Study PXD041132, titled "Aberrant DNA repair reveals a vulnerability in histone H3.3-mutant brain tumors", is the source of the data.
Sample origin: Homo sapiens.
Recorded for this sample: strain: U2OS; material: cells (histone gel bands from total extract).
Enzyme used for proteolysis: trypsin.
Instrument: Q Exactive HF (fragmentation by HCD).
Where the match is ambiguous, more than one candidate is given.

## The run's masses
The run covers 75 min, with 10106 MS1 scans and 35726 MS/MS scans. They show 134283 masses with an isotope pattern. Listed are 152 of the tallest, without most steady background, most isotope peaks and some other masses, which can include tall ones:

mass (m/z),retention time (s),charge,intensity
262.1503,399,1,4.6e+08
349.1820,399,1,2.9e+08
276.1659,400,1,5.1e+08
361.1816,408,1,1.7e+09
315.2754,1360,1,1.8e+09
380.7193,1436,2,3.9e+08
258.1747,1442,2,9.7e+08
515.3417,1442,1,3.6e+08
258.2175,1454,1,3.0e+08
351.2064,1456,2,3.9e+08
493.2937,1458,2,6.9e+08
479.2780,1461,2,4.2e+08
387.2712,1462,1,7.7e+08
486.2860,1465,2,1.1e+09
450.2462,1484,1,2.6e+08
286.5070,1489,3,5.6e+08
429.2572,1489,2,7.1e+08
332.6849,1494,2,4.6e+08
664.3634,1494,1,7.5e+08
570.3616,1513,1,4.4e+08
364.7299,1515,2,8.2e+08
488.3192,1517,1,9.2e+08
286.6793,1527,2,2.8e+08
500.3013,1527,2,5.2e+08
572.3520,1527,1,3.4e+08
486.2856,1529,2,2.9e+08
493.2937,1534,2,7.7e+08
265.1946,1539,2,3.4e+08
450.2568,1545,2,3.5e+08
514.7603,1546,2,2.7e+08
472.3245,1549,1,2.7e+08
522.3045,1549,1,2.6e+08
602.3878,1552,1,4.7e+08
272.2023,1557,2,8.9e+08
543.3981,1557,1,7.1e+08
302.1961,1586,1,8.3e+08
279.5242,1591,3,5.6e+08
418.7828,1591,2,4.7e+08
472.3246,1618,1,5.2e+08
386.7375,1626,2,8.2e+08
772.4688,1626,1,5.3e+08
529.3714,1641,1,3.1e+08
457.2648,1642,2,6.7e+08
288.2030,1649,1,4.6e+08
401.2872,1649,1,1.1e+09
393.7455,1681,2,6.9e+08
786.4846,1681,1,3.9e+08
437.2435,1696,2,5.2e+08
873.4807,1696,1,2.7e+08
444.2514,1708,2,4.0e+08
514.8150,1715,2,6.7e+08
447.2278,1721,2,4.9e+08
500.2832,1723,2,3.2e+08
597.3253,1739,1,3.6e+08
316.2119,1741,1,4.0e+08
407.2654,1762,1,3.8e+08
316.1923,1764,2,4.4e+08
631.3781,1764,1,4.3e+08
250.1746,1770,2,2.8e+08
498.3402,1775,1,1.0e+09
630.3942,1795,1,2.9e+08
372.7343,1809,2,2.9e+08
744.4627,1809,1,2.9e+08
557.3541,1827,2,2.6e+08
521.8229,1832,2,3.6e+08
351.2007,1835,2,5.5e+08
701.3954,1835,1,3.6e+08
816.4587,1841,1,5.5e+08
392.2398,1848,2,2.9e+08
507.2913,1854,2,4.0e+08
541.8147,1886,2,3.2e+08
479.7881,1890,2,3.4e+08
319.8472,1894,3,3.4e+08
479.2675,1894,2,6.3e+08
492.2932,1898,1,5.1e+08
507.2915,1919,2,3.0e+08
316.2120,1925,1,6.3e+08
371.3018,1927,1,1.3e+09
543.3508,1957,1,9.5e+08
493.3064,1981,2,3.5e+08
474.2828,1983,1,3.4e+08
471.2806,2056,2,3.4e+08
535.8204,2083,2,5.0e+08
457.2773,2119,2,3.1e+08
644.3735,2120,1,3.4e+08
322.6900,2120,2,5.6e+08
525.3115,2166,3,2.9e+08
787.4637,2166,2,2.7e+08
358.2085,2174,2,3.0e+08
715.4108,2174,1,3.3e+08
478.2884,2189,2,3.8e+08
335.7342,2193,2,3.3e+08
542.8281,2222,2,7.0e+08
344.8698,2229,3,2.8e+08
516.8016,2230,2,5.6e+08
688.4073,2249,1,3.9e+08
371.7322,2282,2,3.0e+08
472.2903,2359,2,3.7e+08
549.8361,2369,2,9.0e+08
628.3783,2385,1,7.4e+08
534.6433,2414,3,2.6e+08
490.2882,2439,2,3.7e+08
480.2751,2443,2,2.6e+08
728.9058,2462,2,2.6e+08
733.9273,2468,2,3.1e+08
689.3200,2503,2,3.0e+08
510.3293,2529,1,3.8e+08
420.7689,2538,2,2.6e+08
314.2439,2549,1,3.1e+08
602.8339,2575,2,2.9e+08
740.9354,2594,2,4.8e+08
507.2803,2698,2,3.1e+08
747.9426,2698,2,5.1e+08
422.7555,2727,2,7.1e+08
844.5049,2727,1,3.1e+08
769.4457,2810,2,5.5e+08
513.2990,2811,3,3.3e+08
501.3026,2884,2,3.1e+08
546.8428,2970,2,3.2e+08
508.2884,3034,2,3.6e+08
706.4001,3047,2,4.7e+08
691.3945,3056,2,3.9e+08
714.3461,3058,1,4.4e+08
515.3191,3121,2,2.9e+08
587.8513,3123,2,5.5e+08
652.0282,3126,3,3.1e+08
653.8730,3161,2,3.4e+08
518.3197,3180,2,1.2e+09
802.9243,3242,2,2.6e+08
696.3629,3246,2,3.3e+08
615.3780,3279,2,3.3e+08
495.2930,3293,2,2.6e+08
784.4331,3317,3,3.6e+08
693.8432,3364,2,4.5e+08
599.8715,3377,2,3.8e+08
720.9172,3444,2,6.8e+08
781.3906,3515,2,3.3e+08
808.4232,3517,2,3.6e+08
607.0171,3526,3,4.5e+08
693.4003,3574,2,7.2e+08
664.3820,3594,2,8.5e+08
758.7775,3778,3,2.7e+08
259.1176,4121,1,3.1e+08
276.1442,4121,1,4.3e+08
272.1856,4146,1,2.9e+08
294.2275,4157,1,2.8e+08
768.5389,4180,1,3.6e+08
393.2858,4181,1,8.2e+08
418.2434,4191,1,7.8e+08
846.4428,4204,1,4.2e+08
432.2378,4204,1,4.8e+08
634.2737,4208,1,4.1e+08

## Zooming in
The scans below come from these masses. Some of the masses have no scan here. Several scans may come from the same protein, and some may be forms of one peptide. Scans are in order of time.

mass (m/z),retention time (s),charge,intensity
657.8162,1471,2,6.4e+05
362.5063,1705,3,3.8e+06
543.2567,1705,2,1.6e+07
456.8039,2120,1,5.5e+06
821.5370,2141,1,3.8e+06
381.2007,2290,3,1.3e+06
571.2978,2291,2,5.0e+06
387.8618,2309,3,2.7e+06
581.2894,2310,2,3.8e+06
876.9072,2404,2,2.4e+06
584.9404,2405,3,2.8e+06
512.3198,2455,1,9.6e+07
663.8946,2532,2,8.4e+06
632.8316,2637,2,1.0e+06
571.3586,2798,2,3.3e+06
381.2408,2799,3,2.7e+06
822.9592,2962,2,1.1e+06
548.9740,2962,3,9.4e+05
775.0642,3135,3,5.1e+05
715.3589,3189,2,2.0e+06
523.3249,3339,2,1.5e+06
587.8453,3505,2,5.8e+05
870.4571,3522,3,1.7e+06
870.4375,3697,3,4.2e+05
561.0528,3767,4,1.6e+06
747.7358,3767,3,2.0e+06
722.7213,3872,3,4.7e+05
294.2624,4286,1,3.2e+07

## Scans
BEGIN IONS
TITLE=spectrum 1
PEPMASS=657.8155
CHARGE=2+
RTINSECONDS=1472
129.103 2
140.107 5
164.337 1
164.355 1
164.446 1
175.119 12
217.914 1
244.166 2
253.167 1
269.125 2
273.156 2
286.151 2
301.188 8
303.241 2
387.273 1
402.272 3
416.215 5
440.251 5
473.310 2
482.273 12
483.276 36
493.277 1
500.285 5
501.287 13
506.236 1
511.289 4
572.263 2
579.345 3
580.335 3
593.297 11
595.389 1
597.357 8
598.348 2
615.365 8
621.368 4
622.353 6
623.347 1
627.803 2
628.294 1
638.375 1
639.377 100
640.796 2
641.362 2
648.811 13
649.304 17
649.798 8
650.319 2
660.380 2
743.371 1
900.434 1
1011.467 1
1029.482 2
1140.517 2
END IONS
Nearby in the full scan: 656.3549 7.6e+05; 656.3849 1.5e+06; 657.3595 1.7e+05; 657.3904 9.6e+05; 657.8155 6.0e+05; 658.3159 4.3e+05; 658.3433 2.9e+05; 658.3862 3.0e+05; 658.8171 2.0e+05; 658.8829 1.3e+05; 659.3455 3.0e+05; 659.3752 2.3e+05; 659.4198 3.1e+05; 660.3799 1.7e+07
Fragment matches: 175.119 y1 +R; 572.263 y4 +MHE; 900.434 y7 +AKE; 1029.482 y8 +E; 593.297 y9^2 +R; 286.151 b2 +ER; 743.371 b6; 1011.467 b8 +MH; 506.236 b8^2; 1140.517 b9 +E; 269.125 b2-NH3; 648.811 p-H2O^2; 649.304 p-NH3^2
Likeliest peptide: EREAKEMHER
Est. probability: 0.99

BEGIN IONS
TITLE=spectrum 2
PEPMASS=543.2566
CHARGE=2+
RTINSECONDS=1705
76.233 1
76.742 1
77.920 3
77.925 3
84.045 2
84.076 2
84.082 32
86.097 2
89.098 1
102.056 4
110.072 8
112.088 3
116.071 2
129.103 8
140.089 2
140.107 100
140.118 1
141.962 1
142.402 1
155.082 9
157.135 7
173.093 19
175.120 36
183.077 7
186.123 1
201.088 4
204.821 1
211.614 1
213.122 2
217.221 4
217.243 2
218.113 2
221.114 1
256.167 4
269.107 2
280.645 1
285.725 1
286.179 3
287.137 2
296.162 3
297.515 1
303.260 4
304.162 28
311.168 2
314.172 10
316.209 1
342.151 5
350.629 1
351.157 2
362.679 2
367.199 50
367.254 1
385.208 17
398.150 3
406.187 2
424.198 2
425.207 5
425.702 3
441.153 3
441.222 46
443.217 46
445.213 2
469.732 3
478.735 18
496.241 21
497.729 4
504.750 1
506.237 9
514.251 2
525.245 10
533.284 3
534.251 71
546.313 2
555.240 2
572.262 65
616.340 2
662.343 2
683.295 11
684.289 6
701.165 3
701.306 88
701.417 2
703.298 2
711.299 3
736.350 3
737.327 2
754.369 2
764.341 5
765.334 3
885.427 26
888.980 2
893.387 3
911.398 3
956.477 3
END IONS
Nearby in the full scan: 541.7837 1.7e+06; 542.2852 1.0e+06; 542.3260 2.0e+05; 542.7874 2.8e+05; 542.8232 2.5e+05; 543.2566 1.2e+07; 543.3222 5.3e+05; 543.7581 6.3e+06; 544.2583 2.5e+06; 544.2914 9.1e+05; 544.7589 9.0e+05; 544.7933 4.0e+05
Relative to scan 1, the neutral mass is about 229.12 Da lighter. The peaks in common include scan 1's y1 and y4. Shifted by that mass, divided by the ion's charge: scan 1's b6 to 514.251 (b4 here), b9 to 911.398 (b7 here), y9^2 to 478.735 (y7^2 here).
Fragment matches: 175.120 y1 +R; 304.162 y2 +E; 441.222 y3 +H; 572.262 y4 +M; 701.306 y5 +E; 351.157 y5^2; 885.427 y6 +K(prop); 443.217 y6^2; 478.735 y7^2 +A; 201.088 b2 +EA; 385.208 b3 +K(prop); 514.251 b4 +E; 911.398 b7 +MHE; 287.137 y2-NH3; 424.198 y3-NH3; 555.240 y4-NH3; 683.295 y5-H2O; 342.151 y5-H2O^2; 469.732 y7-H2O^2; 183.077 b2-H2O; 367.199 b3-H2O; 496.241 b4-H2O; 764.341 b6-H2O; 893.387 b7-H2O; 102.056 a1; 173.093 a2; 534.251 p-H2O^2; 256.167 internal AK(prop); 269.107 internal MH; 286.179 internal K(prop)E-CO; 296.162 internal K(prop)E-H2O; 314.172 internal K(prop)E; 398.150 internal EMH; 445.213 internal K(prop)EM; 84.045 immonium E-H2O; 110.072 immonium H; 112.088 immonium R-NH3
Likeliest peptide: EAK(prop)EMHER
Est. probability: 0.90

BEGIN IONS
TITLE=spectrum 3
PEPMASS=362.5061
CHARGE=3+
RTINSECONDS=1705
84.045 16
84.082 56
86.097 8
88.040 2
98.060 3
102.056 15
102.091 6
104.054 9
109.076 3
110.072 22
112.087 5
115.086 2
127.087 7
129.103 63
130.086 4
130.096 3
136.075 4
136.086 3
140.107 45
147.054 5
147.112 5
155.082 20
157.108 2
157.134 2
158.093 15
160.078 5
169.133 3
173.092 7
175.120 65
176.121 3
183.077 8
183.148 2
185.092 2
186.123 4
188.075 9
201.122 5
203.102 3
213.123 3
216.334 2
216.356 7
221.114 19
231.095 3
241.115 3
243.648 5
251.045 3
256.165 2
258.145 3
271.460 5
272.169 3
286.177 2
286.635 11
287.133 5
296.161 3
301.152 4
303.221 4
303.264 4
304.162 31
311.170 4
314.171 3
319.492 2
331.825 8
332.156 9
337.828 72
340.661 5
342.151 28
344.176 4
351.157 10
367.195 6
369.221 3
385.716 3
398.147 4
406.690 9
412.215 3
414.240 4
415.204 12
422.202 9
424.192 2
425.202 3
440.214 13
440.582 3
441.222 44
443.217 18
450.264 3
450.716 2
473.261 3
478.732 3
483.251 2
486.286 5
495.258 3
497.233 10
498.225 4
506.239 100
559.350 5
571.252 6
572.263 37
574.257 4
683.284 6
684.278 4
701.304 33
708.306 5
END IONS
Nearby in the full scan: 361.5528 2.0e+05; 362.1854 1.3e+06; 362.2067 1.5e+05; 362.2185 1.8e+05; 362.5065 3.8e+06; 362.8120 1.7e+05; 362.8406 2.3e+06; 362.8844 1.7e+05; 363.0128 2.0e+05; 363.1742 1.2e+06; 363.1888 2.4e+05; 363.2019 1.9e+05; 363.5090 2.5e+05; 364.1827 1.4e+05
The same neutral mass as scan 2, in a different charge state and at about the same time. Shared peaks include scan 2's y1, y2, y3, y4, y5, y5^2, y6^2 and y7^2.
Fragment matches: 175.120 y1 +R; 304.162 y2 +E; 441.222 y3 +H; 221.114 y3^2; 572.263 y4 +M; 286.635 y4^2; 701.304 y5 +E; 351.157 y5^2; 443.217 y6^2 +K(prop); 478.732 y7^2 +A; 319.492 y7^3; 157.108 y1-H2O; 158.093 y1-NH3; 287.133 y2-NH3; 424.192 y3-NH3; 684.278 y5-NH3; 342.151 y5-H2O^2; 183.077 b2-H2O; 367.195 b3-H2O; 102.056 a1; 173.092 a2; 398.147 internal EMH; 84.045 immonium E-H2O; 104.054 immonium M; 110.072 immonium H; 112.087 immonium R-NH3; 176.121 y1+i
Likeliest peptide: EAK(prop)EMHER
Est. probability: 0.90

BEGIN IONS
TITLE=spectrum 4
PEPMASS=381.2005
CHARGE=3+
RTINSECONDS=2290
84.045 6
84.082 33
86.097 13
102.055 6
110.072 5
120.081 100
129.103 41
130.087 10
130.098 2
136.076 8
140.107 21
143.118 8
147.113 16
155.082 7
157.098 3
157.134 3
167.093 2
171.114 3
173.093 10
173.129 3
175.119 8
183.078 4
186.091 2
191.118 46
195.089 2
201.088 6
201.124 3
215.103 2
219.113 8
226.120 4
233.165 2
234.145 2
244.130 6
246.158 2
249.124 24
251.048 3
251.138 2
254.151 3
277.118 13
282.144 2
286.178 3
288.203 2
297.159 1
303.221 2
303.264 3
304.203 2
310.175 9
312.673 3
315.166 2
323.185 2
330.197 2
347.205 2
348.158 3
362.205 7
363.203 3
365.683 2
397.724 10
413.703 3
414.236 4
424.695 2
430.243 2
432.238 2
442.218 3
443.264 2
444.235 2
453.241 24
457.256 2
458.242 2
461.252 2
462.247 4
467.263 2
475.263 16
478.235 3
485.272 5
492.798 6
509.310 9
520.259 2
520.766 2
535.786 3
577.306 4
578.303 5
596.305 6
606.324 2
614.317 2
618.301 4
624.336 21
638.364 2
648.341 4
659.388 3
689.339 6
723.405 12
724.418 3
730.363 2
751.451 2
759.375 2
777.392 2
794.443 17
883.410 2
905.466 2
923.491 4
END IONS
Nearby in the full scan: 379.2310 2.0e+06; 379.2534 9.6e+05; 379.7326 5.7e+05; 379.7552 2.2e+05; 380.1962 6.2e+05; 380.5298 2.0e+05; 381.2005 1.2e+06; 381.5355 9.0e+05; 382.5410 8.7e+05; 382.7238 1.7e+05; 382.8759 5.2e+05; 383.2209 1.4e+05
Fragment matches: 147.113 y1 +K; 310.175 y2 +Y; 509.310 y4 +KA; 624.336 y5 +D; 312.673 y5^2; 723.405 y6 +V; 362.205 y6^2; 794.443 y7 +A; 397.724 y7^2; 923.491 y8 +E; 462.247 y8^2; 535.786 y9^2 +F; 219.113 b2 +AF; 348.158 b3 +E; 129.103 y1-H2O; 130.087 y1-NH3; 363.203 y3-H2O; 606.324 y5-H2O; 905.466 y8-H2O; 453.241 y8-H2O^2; 191.118 a2; 143.118 internal AV-CO; 171.114 internal AV; 173.093 internal EA-CO; 183.078 internal EA-H2O; 201.088 internal EA; 215.103 internal VD; 244.130 internal DK; 249.124 internal FE-CO; 277.118 internal FE; 315.166 internal DKA; 414.236 internal AVDK; 478.235 internal DKAY; 84.045 immonium E-H2O; 84.082 immonium K-NH3; 102.055 immonium E; 120.081 immonium F; 136.076 immonium Y
Likeliest peptide: AFEAVDKAYK
Est. probability: 0.99

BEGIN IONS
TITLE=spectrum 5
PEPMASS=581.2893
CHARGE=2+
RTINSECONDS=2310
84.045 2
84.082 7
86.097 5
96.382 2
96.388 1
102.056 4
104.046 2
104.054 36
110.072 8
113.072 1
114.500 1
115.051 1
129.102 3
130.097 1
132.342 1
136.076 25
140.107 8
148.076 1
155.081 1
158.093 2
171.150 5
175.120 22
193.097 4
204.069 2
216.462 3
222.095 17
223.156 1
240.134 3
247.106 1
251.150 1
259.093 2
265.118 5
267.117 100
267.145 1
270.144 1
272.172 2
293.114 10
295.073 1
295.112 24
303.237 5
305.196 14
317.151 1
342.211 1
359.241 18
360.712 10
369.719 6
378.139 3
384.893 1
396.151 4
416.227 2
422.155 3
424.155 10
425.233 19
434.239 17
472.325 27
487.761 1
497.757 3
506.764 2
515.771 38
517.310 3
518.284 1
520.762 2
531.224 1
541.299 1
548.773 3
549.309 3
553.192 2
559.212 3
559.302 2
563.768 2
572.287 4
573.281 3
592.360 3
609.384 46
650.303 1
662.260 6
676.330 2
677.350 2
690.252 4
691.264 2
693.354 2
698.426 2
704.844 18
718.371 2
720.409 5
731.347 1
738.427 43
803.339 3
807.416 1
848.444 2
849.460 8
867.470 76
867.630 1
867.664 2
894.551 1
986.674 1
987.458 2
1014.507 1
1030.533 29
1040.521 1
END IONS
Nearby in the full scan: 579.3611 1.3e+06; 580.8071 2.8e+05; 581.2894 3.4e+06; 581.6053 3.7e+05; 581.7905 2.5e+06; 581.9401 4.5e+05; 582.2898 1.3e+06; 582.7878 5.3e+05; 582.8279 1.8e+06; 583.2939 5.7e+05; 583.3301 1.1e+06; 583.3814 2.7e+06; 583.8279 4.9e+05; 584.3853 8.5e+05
Fragment matches: 175.120 y1 +R; 359.241 y2 +K(prop); 472.325 y3 +L; 609.384 y4 +H; 305.196 y4^2; 738.427 y5 +E; 369.719 y5^2; 867.470 y6 +E; 434.239 y6^2; 1030.533 y7 +Y; 515.771 y7^2; 295.112 b2 +MY; 424.155 b3 +E; 553.192 b4 +E; 690.252 b5 +H; 803.339 b6 +L; 987.458 b7 +K(prop); 158.093 y1-NH3; 342.211 y2-NH3; 592.360 y4-NH3; 720.409 y5-H2O; 360.712 y5-H2O^2; 849.460 y6-H2O; 425.233 y6-H2O^2; 506.764 y7-H2O^2; 267.117 a2; 662.260 a5; 572.287 p-H2O^2; 223.156 internal HL-CO; 251.150 internal HL; 259.093 internal EE; 265.118 internal YE-CO; 293.114 internal YE; 378.139 internal EEH-H2O; 396.151 internal EEH; 422.155 internal YEE; 559.212 internal YEEH; 84.045 immonium E-H2O; 86.097 immonium L/I; 102.056 immonium E; 104.054 immonium M; 110.072 immonium H; 136.076 immonium Y
Likeliest peptide: MYEEHLK(prop)R
Est. probability: 0.90

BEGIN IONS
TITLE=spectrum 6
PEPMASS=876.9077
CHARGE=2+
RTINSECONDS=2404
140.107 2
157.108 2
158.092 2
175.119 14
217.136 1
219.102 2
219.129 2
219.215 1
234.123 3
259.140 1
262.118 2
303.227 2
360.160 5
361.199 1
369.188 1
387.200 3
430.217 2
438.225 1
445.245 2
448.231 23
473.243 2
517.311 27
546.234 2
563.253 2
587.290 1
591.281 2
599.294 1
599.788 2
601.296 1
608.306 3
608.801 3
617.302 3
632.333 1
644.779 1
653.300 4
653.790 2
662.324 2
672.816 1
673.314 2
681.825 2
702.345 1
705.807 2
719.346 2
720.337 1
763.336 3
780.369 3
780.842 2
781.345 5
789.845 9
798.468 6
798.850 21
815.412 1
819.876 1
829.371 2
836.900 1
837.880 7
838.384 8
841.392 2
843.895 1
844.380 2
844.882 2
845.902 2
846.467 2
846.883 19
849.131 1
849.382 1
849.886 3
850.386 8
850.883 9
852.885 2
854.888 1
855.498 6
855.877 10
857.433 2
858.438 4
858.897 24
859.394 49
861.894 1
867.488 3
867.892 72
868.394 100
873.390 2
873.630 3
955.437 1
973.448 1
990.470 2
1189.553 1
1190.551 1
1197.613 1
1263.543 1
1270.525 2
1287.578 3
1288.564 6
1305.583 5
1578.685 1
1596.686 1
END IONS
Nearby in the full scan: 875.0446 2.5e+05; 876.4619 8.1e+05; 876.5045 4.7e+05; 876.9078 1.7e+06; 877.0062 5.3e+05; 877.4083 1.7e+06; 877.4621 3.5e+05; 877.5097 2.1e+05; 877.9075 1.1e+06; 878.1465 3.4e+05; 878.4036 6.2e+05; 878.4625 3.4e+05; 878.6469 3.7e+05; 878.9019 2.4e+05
Fragment matches: 175.119 y1 +R; 361.199 y2 +W; 448.231 y3 +S; 563.253 y4 +D; 662.324 y5 +V; 438.225 y7^2 +GR; 990.470 y8 +D; 617.302 y10^2 +SR; 681.825 y11^2 +E; 819.876 y13^2 +FE; 262.118 b2 +NF; 763.336 b6; 1190.551 b10; 1305.583 b11 +D; 653.300 b11^2; 1578.685 b13 +SW; 789.845 b13^2; 157.108 y1-H2O; 158.092 y1-NH3; 430.217 y3-H2O; 546.234 y4-NH3; 857.433 y7-H2O; 973.448 y8-NH3; 608.306 y10-H2O^2; 608.801 y10-NH3^2; 672.816 y11-H2O^2; 673.314 y11-NH3^2; 1287.578 b11-H2O; 1288.564 b11-NH3; 644.779 b11-NH3^2; 780.842 b13-H2O^2; 781.345 b13-NH3^2; 234.123 a2; 867.892 p-H2O^2; 868.394 p-NH3^2
Likeliest peptide: NFEESRDGRVDSWR
Est. probability: 0.99

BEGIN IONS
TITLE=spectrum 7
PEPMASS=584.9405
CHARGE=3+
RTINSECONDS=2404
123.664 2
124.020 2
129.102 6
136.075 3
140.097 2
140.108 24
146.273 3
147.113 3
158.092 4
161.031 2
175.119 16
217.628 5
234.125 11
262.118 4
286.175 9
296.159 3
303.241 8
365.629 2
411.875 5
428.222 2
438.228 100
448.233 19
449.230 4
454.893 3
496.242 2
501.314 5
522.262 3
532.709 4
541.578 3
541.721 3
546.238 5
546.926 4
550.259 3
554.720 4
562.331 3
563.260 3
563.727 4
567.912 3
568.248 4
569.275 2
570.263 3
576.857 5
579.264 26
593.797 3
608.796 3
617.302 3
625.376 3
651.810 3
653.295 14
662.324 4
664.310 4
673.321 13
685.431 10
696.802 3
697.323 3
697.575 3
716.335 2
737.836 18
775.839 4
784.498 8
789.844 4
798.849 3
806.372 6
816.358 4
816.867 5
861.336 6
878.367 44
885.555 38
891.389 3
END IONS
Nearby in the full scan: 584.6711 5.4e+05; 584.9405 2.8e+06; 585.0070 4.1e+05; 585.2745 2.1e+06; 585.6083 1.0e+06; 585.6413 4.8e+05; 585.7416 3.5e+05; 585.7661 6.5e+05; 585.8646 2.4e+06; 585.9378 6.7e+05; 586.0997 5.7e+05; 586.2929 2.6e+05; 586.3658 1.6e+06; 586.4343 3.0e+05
The same neutral mass as scan 6, at another charge and at about the same time. Shared peaks include scan 6's b11^2, b13^2, y1, y3, y4, y5, y7^2 and y10^2.
Fragment matches: 175.119 y1 +R; 448.233 y3 +SW; 563.260 y4 +D; 662.324 y5 +V; 438.228 y7^2 +GR; 617.302 y10^2 +SRD; 546.926 y13^3 +FEE; 262.118 b2 +NF; 878.367 b7; 546.238 b9^2 +GR; 653.295 b11^2 +VD; 696.802 b12^2 +S; 789.844 b13^2 +W; 158.092 y1-NH3; 608.796 y10-NH3^2; 673.321 y11-NH3^2; 737.836 y12-NH3^2; 861.336 b7-NH3; 234.125 a2; 579.264 p-NH3^3; 428.222 internal DGRV
Likeliest peptide: NFEESRDGRVDSWR
Est. probability: 0.99

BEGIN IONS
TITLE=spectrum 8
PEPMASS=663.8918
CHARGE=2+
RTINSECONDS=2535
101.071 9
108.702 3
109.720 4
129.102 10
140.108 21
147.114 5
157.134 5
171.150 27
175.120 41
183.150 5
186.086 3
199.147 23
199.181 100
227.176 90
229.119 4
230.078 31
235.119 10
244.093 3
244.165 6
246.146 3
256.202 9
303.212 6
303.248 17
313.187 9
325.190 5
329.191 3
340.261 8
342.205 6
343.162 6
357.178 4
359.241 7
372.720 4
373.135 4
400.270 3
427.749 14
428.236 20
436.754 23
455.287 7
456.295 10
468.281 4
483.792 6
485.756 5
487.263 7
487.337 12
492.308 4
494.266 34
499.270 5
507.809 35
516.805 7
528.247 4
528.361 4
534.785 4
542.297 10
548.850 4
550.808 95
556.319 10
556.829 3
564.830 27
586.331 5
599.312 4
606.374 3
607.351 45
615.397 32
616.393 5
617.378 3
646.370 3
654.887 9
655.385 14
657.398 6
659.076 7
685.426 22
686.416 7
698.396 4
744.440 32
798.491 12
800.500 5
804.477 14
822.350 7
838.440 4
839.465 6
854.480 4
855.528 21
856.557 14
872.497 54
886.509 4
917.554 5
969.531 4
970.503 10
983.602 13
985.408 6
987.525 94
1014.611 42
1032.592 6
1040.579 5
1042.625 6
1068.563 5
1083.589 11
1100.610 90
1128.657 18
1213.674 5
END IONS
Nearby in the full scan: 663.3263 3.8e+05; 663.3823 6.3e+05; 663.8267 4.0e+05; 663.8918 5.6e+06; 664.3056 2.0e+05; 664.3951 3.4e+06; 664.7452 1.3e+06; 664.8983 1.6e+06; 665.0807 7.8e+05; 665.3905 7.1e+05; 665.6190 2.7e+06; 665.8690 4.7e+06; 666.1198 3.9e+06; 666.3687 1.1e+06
Fragment matches: 175.120 y1 +R; 359.241 y2 +K(prop); 487.337 y3 +K; 615.397 y4 +Q; 744.440 y5 +E; 372.720 y5^2; 872.497 y6 +Q; 436.754 y6^2; 987.525 y7 +D; 494.266 y7^2; 1100.610 y8 +L; 550.808 y8^2; 607.351 y9^2 +L; 227.176 b2 +LL; 340.261 b3 +L; 455.287 b4 +D; 854.480 y6-H2O; 427.749 y6-H2O^2; 428.236 y6-NH3^2; 970.503 y7-NH3; 485.756 y7-NH3^2; 1083.589 y8-NH3; 542.297 y8-NH3^2; 199.181 a2; 654.887 p-H2O^2; 655.385 p-NH3^2; 229.119 internal LD; 244.093 internal DQ; 342.205 internal LLD; 357.178 internal LDQ; 373.135 internal DQE; 101.071 immonium Q
Likeliest peptide: LLLDQEQKK(prop)R
Est. probability: 0.65
Not ruled out: LLLDQEQK(prop)KR (prob. 0.25)
Positional isomers that this scan does not fully resolve.

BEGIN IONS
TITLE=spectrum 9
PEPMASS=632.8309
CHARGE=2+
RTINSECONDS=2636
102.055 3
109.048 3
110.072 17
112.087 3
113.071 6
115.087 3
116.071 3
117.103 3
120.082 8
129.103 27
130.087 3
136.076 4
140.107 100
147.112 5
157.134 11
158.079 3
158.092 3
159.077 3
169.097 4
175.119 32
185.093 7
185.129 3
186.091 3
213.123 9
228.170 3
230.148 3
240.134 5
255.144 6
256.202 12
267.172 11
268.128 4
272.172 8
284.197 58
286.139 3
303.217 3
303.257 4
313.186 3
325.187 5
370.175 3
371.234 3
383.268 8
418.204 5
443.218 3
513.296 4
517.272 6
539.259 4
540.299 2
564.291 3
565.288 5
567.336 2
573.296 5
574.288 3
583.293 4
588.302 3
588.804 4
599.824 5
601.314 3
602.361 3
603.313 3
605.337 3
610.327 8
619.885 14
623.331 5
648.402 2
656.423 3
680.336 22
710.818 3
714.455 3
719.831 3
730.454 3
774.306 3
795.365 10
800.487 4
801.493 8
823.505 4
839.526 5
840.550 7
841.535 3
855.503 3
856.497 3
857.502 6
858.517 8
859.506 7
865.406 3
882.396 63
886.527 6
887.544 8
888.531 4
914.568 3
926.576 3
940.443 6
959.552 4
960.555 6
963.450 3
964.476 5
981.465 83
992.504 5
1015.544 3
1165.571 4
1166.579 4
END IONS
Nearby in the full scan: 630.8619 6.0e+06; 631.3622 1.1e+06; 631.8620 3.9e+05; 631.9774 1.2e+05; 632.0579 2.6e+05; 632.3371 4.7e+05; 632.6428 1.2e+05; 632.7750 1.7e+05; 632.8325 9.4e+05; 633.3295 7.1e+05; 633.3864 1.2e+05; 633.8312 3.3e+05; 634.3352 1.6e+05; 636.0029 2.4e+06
Fragment matches: 175.119 y1 +R; 418.204 y3 +QD; 517.272 y4 +V; 680.336 y5 +Y; 795.365 y6 +D; 882.396 y7 +S; 981.465 y8 +V; 583.293 y9^2 +K(prop); 284.197 b2 +VK(prop); 383.268 b3 +V; 158.092 y1-NH3; 963.450 y8-H2O; 574.288 y9-H2O^2; 267.172 b2-NH3; 256.202 a2; 112.087 immonium R-NH3; 136.076 immonium Y
Likeliest peptide: VK(prop)VSDYVQDR
Est. probability: 0.90

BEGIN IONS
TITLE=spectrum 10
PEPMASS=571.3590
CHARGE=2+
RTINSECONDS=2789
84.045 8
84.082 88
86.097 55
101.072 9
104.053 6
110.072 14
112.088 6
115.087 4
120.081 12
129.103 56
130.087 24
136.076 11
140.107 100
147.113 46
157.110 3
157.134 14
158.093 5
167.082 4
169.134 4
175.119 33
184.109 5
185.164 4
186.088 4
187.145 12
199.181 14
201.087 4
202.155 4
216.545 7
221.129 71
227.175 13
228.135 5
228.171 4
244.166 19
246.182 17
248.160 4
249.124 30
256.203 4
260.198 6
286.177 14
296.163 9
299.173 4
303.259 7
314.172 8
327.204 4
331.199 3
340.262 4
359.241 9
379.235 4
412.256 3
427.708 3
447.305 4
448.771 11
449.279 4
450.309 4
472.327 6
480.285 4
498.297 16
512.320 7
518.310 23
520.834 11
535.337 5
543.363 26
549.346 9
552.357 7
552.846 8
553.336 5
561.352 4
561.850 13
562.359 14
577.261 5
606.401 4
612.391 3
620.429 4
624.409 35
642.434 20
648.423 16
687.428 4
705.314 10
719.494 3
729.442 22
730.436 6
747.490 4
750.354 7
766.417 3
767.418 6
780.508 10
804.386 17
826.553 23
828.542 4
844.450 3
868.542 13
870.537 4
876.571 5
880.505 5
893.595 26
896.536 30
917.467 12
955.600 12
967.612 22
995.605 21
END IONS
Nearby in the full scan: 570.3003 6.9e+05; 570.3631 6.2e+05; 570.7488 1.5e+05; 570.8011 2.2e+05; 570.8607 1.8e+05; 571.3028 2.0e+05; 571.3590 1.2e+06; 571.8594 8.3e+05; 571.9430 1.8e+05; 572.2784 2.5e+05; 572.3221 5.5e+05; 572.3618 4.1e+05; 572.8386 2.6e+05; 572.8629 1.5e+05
Fragment matches: 147.113 y1 +K; 246.182 y2 +V; 624.409 y5 +PPK(prop); 780.508 y6 +R; 893.595 y7 +L; 447.305 y7^2; 520.834 y8^2 +F; 249.124 b2 +TF; 518.310 b4 +LR; 896.536 b7 +PPK(prop); 448.771 b7^2; 995.605 b8 +V; 129.103 y1-H2O; 130.087 y1-NH3; 228.171 y2-H2O; 876.571 y7-NH3; 512.320 y8-NH3^2; 221.129 a2; 868.542 a7; 967.612 a8; 562.359 p-H2O^2; 379.235 internal PPK(prop); 535.337 internal RPPK(prop); 84.082 immonium K-NH3; 86.097 immonium L/I; 112.088 immonium R-NH3; 120.081 immonium F
Likeliest peptide: TFLRPPK(prop)VK
Est. probability: 0.85

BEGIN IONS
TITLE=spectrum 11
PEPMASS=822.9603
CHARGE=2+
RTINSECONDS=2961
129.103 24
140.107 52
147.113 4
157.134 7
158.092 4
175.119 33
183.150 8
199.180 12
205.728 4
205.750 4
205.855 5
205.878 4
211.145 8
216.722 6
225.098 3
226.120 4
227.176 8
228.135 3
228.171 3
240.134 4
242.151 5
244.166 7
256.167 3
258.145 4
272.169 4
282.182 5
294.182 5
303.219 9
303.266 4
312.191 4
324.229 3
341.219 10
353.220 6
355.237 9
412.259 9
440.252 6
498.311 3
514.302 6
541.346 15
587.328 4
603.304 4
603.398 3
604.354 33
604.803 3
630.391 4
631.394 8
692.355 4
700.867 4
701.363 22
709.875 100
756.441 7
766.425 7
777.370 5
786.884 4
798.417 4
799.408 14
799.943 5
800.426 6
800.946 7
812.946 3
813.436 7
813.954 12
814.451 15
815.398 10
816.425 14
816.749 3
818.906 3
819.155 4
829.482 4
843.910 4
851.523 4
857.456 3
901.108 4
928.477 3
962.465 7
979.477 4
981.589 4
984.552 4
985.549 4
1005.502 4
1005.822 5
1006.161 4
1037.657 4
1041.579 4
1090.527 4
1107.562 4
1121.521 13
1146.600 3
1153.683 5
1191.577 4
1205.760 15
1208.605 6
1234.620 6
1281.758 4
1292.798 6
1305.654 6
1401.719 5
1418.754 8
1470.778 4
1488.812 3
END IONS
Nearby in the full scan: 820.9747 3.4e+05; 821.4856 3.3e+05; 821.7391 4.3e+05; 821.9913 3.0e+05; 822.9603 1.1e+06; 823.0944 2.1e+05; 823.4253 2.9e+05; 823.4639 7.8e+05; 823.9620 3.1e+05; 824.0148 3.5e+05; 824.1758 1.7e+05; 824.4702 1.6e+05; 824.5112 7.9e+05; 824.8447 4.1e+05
Fragment matches: 175.119 y1 +R; 604.354 y5; 816.425 y7 +PD; 979.477 y8 +Y; 1107.562 y9 +Q; 1208.605 y10 +T; 604.803 y10^2; 1418.754 y12 +PL; 709.875 y12^2; 766.425 y13^2 +L; 227.176 b2 +LL; 324.229 b3 +P; 829.482 b7; 1041.579 b9 +PD; 1470.778 b13; 158.092 y1-NH3; 587.328 y5-NH3; 701.363 y6-H2O; 798.417 y7-H2O; 799.408 y7-NH3; 962.465 y8-NH3; 1090.527 y9-NH3; 1191.577 y10-NH3; 1401.719 y12-NH3; 700.867 y12-H2O^2; 199.180 a2; 813.954 p-H2O^2; 814.451 p-NH3^2; 183.150 internal LP-CO; 211.145 internal LP; 294.182 internal PLT-H2O; 312.191 internal PLT; 440.252 internal PLTQ
Likeliest peptide: LLPLTQYPDSSVRR
Est. probability: 0.99

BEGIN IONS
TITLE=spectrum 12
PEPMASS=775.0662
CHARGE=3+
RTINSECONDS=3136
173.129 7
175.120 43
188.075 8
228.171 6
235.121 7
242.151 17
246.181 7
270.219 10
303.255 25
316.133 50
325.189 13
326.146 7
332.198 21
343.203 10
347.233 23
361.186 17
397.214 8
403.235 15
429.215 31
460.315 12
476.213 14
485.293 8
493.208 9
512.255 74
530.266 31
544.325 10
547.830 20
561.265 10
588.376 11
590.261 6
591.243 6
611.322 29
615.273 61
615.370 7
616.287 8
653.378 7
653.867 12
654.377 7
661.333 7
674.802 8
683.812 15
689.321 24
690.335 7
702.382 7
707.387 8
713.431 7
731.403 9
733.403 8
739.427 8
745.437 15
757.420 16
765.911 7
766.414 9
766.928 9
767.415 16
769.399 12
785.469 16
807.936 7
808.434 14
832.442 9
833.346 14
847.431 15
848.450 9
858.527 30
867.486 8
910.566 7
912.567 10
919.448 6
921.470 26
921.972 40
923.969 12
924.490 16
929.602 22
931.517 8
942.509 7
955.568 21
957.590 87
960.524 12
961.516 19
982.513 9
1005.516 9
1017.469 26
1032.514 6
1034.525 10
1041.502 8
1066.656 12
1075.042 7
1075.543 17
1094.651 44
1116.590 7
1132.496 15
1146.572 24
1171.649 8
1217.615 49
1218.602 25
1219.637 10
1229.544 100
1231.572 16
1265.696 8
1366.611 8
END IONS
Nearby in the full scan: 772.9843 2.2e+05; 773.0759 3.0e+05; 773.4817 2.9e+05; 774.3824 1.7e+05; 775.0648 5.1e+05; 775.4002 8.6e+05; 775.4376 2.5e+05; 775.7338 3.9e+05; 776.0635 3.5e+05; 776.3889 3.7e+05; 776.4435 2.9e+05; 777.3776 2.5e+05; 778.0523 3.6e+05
Fragment matches: 175.120 y1 +R; 361.186 y3 +AD; 476.213 y4 +D; 591.243 y5 +D; 833.346 y7 +NQ; 1017.469 y8 +K(prop); 1132.496 y9 +D; 1229.544 y10 +P; 615.273 y10^2; 1366.611 y11 +H; 683.812 y11^2; 745.437 b6; 858.527 b7 +L; 957.590 b8 +V; 1094.651 b9 +H; 547.830 b9^2; 653.867 b11^2 +PD; 924.490 b15^2; 1075.042 b18^2 +DAD; 674.802 y11-H2O^2; 929.602 a8; 1066.656 a9; 769.399 p-NH3^3; 1075.543 b18^2+i
Likeliest peptide: FRQLSILVHPDK(prop)NQDDADR
Est. probability: 0.90

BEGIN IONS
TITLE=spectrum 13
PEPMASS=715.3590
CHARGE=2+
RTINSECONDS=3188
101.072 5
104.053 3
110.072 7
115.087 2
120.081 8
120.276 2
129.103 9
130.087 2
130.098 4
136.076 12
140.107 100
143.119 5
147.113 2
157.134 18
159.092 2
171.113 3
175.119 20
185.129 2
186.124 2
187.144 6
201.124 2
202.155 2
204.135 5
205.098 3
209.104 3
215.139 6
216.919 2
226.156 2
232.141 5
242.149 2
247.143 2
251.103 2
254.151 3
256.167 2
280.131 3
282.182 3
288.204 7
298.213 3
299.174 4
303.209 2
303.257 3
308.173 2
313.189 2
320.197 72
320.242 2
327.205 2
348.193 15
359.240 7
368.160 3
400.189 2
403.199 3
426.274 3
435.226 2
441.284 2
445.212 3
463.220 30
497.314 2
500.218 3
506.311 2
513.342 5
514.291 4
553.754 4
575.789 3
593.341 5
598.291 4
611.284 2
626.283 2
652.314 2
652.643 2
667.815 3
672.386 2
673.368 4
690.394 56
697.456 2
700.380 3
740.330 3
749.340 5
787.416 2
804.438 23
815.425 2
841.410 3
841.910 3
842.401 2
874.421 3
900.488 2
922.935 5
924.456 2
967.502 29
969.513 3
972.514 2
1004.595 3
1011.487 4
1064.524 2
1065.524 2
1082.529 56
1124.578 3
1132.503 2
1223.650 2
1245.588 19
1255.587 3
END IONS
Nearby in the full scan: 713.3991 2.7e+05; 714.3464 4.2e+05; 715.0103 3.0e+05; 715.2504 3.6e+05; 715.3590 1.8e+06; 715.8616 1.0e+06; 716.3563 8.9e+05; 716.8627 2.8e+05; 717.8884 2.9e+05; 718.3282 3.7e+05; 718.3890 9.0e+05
Fragment matches: 175.119 y1 +R; 288.204 y2 +I; 359.240 y3 +A; 506.311 y4 +F; 593.341 y5 +S; 690.394 y6 +P; 804.438 y7 +N; 967.502 y8 +Y; 1082.529 y9 +D; 1245.588 y10 +Y; 348.193 b2 +K(prop)Y; 463.220 b3 +D; 626.283 b4 +Y; 740.330 b5 +N; 672.386 y6-H2O; 673.368 y6-NH3; 787.416 y7-NH3; 1064.524 y9-H2O; 445.212 b3-H2O; 157.134 a1; 320.197 a2; 435.226 a3; 598.291 a4; 185.129 internal AI; 403.199 internal PSFA; 120.081 immonium F; 136.076 immonium Y; 1065.524 y9-H2O+i
Likeliest peptide: K(prop)YDYNPSFAIR
Est. probability: 0.90

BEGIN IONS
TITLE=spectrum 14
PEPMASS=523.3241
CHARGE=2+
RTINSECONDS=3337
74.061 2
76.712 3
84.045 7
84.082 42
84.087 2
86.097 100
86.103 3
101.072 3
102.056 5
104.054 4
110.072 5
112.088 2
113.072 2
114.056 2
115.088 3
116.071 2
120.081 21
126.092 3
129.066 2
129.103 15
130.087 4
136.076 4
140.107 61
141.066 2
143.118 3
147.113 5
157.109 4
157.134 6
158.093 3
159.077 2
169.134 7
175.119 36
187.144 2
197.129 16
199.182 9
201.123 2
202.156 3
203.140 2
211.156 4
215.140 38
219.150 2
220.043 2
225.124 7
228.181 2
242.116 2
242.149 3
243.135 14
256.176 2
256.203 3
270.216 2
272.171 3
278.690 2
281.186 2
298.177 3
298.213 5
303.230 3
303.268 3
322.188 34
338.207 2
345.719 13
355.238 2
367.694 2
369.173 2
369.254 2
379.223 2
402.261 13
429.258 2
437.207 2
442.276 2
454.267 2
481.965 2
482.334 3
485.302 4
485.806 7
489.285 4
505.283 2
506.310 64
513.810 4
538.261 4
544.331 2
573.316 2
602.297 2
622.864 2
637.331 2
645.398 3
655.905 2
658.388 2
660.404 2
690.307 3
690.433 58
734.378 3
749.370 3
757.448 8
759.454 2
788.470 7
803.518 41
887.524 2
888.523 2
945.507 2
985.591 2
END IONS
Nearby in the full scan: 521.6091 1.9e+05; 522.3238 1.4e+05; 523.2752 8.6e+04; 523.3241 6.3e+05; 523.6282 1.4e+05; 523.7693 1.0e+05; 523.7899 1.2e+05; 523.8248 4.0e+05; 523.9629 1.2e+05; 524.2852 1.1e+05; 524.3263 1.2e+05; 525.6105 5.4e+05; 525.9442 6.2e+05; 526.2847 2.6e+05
Fragment matches: 175.119 y1 +R; 322.188 y2 +F; 506.310 y3 +K(prop); 690.433 y4 +K(prop); 345.719 y4^2; 803.518 y5 +L; 402.261 y5^2; 243.135 b2 +EL; 157.109 y1-H2O; 158.093 y1-NH3; 489.285 y3-NH3; 225.124 b2-H2O; 338.207 b3-H2O; 102.056 a1; 215.140 a2; 270.216 internal LK(prop)-CO; 298.213 internal LK(prop); 482.334 internal LK(prop)K(prop); 84.045 immonium E-H2O; 86.097 immonium L/I; 112.088 immonium R-NH3; 120.081 immonium F
Likeliest peptide: ELLK(prop)K(prop)FR
Est. probability: 0.90

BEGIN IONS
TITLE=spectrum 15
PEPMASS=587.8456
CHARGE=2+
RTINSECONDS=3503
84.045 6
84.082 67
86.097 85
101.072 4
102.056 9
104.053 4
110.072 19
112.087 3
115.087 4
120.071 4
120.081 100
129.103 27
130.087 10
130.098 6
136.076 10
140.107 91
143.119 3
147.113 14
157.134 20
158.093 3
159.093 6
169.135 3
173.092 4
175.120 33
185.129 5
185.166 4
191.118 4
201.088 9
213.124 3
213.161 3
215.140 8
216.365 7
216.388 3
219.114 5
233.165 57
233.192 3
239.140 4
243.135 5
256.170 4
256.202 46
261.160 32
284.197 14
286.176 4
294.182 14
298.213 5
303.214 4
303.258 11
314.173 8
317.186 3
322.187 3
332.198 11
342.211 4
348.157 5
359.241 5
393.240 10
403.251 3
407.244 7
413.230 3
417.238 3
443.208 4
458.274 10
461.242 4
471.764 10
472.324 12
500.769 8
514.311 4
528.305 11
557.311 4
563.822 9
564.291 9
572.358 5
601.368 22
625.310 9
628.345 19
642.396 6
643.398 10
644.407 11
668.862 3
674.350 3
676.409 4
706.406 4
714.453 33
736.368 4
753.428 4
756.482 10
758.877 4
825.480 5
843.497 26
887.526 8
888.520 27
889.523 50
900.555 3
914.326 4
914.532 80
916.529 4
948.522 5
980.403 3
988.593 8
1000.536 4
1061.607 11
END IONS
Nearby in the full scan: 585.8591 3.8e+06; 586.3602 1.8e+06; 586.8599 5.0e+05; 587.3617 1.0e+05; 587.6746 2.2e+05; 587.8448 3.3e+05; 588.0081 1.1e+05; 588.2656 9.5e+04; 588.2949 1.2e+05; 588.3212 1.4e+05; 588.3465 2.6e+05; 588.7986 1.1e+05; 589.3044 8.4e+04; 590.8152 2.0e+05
Fragment matches: 175.120 y1 +R; 359.241 y2 +K(prop); 472.324 y3 +I; 601.368 y4 +E; 714.453 y5 +L; 843.497 y6 +E; 914.532 y7 +A; 1061.607 y8 +F; 261.160 b2 +LF; 332.198 b3 +A; 461.242 b4 +E; 158.093 y1-NH3; 342.211 y2-NH3; 825.480 y6-H2O; 233.165 a2; 314.173 internal AEL; 348.157 internal FAE; 84.045 immonium E-H2O; 86.097 immonium L/I; 102.056 immonium E; 112.087 immonium R-NH3; 120.081 immonium F
Likeliest peptide: LFAELEIK(prop)R
Est. probability: 0.90

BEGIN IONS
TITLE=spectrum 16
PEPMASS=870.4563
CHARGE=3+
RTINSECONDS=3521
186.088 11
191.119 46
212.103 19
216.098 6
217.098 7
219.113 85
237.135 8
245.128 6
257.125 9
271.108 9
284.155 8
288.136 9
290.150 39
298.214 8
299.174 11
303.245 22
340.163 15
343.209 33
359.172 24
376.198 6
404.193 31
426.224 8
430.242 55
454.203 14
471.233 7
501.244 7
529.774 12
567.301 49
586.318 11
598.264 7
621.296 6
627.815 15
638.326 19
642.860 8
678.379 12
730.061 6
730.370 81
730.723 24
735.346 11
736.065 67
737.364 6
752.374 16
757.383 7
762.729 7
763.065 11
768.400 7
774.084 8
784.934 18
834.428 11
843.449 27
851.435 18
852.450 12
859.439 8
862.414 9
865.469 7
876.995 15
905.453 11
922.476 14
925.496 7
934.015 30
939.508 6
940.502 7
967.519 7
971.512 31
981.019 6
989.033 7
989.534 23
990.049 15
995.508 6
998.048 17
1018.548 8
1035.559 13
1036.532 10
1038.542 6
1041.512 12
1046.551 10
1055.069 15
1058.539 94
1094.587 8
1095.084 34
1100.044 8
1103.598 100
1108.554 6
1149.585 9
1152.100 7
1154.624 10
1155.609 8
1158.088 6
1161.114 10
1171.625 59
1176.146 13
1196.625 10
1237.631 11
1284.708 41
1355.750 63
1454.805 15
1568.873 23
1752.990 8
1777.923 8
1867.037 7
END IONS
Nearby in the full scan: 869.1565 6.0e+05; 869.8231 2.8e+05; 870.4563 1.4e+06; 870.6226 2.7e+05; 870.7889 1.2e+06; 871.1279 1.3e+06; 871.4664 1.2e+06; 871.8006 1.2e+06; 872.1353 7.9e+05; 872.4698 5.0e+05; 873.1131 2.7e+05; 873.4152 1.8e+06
Fragment matches: 343.209 y3 +PAR; 430.242 y4 +S; 567.301 y5 +H; 284.155 y5^2; 730.370 y6 +Y; 843.449 y7 +L; 971.512 y8 +Q; 1058.539 y9 +S; 529.774 y9^2; 1171.625 y10 +L; 586.318 y10^2; 1284.708 y11 +L; 642.860 y11^2; 1355.750 y12 +A; 678.379 y12^2; 1454.805 y13 +V; 1568.873 y14 +N; 784.934 y14^2; 1752.990 y15 +K(prop); 876.995 y15^2; 1867.037 y16 +N; 934.015 y16^2; 998.048 y17^2 +Q; 1055.069 y18^2 +N; 1103.598 y19^2 +P; 774.084 y20^3 +N; 219.113 b2 +FA; 290.150 b3 +A; 404.193 b4 +N; 501.244 b5 +P; 1041.512 b9; 627.815 b11^2 +NV; 940.502 b17^2; 925.496 y16-NH3^2; 989.033 y17-H2O^2; 989.534 y17-NH3^2; 1046.551 y18-NH3^2; 1094.587 y19-H2O^2; 1095.084 y19-NH3^2; 1152.100 y20-NH3^2; 598.264 b6-NH3; 191.119 a2; 376.198 a4; 186.088 internal AN; 212.103 internal NP; 216.098 internal SQ; 257.125 internal AAN; 298.214 internal ALL; 299.174 internal NK(prop); 340.163 internal PNQ; 454.203 internal NPNQ; 638.326 internal PNQNK(prop); 752.374 internal PNQNK(prop)N
Likeliest peptide: FAANPNQNK(prop)NVALLSQLYHSPAR
Est. probability: 0.90

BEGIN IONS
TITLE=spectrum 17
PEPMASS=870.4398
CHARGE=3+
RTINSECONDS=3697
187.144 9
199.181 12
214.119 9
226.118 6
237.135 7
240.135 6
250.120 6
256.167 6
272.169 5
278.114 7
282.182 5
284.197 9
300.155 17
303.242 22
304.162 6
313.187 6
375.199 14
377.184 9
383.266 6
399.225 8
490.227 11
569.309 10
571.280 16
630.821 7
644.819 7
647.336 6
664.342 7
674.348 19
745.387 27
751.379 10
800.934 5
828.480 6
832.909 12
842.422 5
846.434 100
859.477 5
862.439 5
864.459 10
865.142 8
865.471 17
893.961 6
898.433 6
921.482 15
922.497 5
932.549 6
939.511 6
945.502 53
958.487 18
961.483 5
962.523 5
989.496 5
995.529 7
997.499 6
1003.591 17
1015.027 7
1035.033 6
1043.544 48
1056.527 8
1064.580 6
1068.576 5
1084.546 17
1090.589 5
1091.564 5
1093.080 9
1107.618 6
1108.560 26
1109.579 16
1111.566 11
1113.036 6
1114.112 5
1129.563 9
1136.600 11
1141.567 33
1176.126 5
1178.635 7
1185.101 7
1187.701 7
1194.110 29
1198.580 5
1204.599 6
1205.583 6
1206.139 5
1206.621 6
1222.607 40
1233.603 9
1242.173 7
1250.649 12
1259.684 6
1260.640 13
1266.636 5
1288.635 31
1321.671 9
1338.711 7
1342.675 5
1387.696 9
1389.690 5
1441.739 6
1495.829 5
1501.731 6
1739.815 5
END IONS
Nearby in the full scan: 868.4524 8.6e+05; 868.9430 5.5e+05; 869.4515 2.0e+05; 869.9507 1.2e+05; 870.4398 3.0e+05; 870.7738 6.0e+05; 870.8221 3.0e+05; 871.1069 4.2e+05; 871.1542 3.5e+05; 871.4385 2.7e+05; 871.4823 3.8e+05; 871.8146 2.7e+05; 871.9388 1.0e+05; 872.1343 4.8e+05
Fragment matches: 304.162 y2 +ER; 375.199 y3 +A; 490.227 y4 +D; 674.348 y5 +K(prop); 745.387 y6 +A; 846.434 y7 +T; 945.502 y8 +V; 1108.560 y9 +Y; 1222.607 y10 +N; 1321.671 y11 +V; 300.155 b2 +DK(prop); 399.225 b3 +V; 664.342 b6 +AGH; 751.379 b7 +S; 864.459 b8 +L; 921.482 b9 +G; 1084.546 b10 +Y; 1141.567 b11 +G; 1288.635 b12 +F; 644.819 b12^2; 1387.696 b13 +V; 832.909 b15^2 +NY; 1204.599 y10-H2O; 1205.583 y10-NH3; 1260.640 a12; 214.119 internal VN; 250.120 internal NY-CO; 256.167 internal AK(prop); 278.114 internal NY; 284.197 internal K(prop)V; 377.184 internal VNY
Likeliest peptide: DK(prop)VAGHSLGYGFVNYVTAK(prop)DAER
Est. probability: 0.90

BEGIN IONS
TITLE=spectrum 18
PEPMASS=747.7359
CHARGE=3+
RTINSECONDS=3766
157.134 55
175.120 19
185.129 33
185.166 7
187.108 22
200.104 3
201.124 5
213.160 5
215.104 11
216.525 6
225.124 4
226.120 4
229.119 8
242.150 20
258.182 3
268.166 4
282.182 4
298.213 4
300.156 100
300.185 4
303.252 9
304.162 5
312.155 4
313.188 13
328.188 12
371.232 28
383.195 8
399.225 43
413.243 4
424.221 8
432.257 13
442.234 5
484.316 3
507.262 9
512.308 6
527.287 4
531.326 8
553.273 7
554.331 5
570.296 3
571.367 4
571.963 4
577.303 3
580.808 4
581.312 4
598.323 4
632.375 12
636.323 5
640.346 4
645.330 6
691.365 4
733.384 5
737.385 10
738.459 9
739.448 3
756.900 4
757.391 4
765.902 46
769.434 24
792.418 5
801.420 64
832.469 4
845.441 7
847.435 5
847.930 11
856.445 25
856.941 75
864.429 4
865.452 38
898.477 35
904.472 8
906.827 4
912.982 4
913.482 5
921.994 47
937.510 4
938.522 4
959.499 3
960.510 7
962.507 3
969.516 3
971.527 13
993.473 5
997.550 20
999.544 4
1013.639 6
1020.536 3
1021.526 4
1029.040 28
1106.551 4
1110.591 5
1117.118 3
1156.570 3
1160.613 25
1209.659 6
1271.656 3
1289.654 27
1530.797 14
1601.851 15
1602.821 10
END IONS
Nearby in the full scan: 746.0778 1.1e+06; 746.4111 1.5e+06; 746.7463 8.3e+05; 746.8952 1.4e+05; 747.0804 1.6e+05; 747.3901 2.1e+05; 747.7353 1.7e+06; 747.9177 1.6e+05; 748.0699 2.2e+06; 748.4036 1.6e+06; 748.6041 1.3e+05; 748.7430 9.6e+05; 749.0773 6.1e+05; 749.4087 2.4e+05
Fragment matches: 175.120 y1 +R; 304.162 y2 +E; 432.257 y3 +K; 531.326 y4 +V; 632.375 y5 +T; 769.434 y6 +H; 898.477 y7 +E; 997.550 y8 +V; 1160.613 y9 +Y; 580.808 y9^2; 1289.654 y10 +E; 645.330 y10^2; 737.385 y11^2 +K(prop); 1530.797 y12 +G; 765.902 y12^2; 801.420 y13^2 +A; 865.452 y14^2 +Q; 921.994 y15^2 +I; 971.527 y16^2 +V; 1029.040 y17^2 +D; 185.129 b2 +AL; 300.156 b3 +D; 399.225 b4 +V; 512.308 b5 +I; 969.516 b17^2; 636.323 y10-H2O^2; 756.900 y12-H2O^2; 757.391 y12-NH3^2; 792.418 y13-H2O^2; 856.445 y14-H2O^2; 856.941 y14-NH3^2; 912.982 y15-H2O^2; 913.482 y15-NH3^2; 1020.536 y17-NH3^2; 847.435 b15-NH3^2; 960.510 b17-H2O^2; 157.134 a2; 371.232 a4; 484.316 a5; 185.166 internal VI-CO; 187.108 internal DV-CO; 200.104 internal QA; 201.124 internal TV; 213.160 internal VI; 215.104 internal DV; 229.119 internal LD; 242.150 internal IQ; 313.188 internal IQA; 328.188 internal LDV; 442.234 internal AGK(prop)E; 581.312 y9^2+i
Likeliest peptide: ALDVIQAGK(prop)EYVEHTVKER
Est. probability: 0.90

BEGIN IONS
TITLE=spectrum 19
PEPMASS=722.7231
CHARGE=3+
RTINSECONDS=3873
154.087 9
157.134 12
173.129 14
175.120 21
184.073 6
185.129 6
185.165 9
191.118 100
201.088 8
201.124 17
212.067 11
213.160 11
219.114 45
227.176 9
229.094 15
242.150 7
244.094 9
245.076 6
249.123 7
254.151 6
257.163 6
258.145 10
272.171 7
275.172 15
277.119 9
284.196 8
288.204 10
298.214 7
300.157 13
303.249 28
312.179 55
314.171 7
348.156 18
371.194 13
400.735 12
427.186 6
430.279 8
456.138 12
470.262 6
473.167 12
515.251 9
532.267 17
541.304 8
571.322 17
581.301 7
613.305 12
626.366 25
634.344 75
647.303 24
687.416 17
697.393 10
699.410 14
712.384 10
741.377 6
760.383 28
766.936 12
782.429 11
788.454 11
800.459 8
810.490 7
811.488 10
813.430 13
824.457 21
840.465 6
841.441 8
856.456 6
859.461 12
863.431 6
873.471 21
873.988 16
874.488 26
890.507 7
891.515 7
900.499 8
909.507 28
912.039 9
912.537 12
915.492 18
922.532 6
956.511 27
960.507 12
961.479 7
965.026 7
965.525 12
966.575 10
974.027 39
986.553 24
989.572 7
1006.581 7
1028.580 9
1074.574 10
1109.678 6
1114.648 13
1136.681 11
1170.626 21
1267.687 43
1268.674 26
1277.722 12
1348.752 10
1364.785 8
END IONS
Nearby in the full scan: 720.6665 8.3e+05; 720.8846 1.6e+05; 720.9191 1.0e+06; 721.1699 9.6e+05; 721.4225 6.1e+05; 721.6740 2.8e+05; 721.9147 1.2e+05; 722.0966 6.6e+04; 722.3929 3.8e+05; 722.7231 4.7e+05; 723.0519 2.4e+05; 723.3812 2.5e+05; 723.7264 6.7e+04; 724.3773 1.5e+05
Fragment matches: 275.172 y2 +QK; 647.303 y5 +DQE; 760.383 y6 +L; 873.471 y7 +L; 986.553 y8 +L; 1114.648 y9 +K; 1277.722 y10 +Y; 1348.752 y11 +A; 766.936 y12^2 +K(prop); 824.457 y13^2 +D; 873.988 y14^2 +V; 909.507 y15^2 +A; 974.027 y16^2 +E; 219.114 b2 +AF; 348.156 b3 +E; 257.163 y2-H2O; 258.145 y2-NH3; 515.251 y4-NH3; 900.499 y15-H2O^2; 965.026 y16-H2O^2; 581.301 b10-H2O^2; 191.118 a2; 300.157 internal EAV; 371.194 internal DK(prop)A; 470.262 internal AVDK(prop); 874.488 y14^2+i; 965.525 y16-H2O^2+i
Likeliest peptide: AFEAVDK(prop)AYKLLLDQEQK selected as M+1
Est. probability: 0.90

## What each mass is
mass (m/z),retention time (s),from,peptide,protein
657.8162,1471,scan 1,EREAKEMHER,DNAJC8
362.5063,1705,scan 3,EAK(prop)EMHER,DNAJC8
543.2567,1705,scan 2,EAK(prop)EMHER,DNAJC8
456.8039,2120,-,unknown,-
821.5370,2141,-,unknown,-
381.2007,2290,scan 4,AFEAVDKAYK,DNAJC8
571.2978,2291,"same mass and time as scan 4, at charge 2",AFEAVDKAYK,DNAJC8
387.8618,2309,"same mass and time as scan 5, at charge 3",MYEEHLK(prop)R,ERH
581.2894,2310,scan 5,MYEEHLK(prop)R,ERH
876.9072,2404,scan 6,NFEESRDGRVDSWR,DNAJC8
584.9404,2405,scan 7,NFEESRDGRVDSWR,DNAJC8
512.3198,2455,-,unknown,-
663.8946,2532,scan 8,LLLDQEQKK(prop)R (site uncertain),DNAJC8
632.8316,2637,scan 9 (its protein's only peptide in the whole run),VK(prop)VSDYVQDR,METTL1 (rests on one peptide)
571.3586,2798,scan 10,TFLRPPK(prop)VK,DNAJC8
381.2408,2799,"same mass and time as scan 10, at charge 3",TFLRPPK(prop)VK,DNAJC8
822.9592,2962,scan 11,LLPLTQYPDSSVRR,HGH1
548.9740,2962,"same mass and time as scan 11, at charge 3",LLPLTQYPDSSVRR,HGH1
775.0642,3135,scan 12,FRQLSILVHPDK(prop)NQDDADR,DNAJC8
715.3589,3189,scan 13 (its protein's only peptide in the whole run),K(prop)YDYNPSFAIR,NT5DC2 (rests on one peptide)
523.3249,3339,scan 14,ELLK(prop)K(prop)FR,PLOD1
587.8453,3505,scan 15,LFAELEIK(prop)R,DNAJC8
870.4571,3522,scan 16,FAANPNQNK(prop)NVALLSQLYHSPAR,ELAVL1
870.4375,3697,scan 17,DK(prop)VAGHSLGYGFVNYVTAK(prop)DAER,ELAVL1
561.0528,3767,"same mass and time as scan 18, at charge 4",ALDVIQAGK(prop)EYVEHTVKER,DNAJC8
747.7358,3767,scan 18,ALDVIQAGK(prop)EYVEHTVKER,DNAJC8
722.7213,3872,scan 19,AFEAVDK(prop)AYKLLLDQEQK selected as M+1,DNAJC8
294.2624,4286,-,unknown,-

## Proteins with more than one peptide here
- Scans 1, 2, 3, 4, 6, 7, 8, 10, 12, 15, 18 and 19: 10 peptides of DnaJ homolog subfamily C member 8 (DNAJC8, O75937). These scans cover residues 77-95, 99-137, 169-177, 179-188, 211-224 and 240-248 of its 253 residues.
- Scans 16 and 17: 2 peptides of ELAV-like protein 1 (ELAVL1, Q15717). These scans cover residues 54-76 and 183-205 of its 326 residues.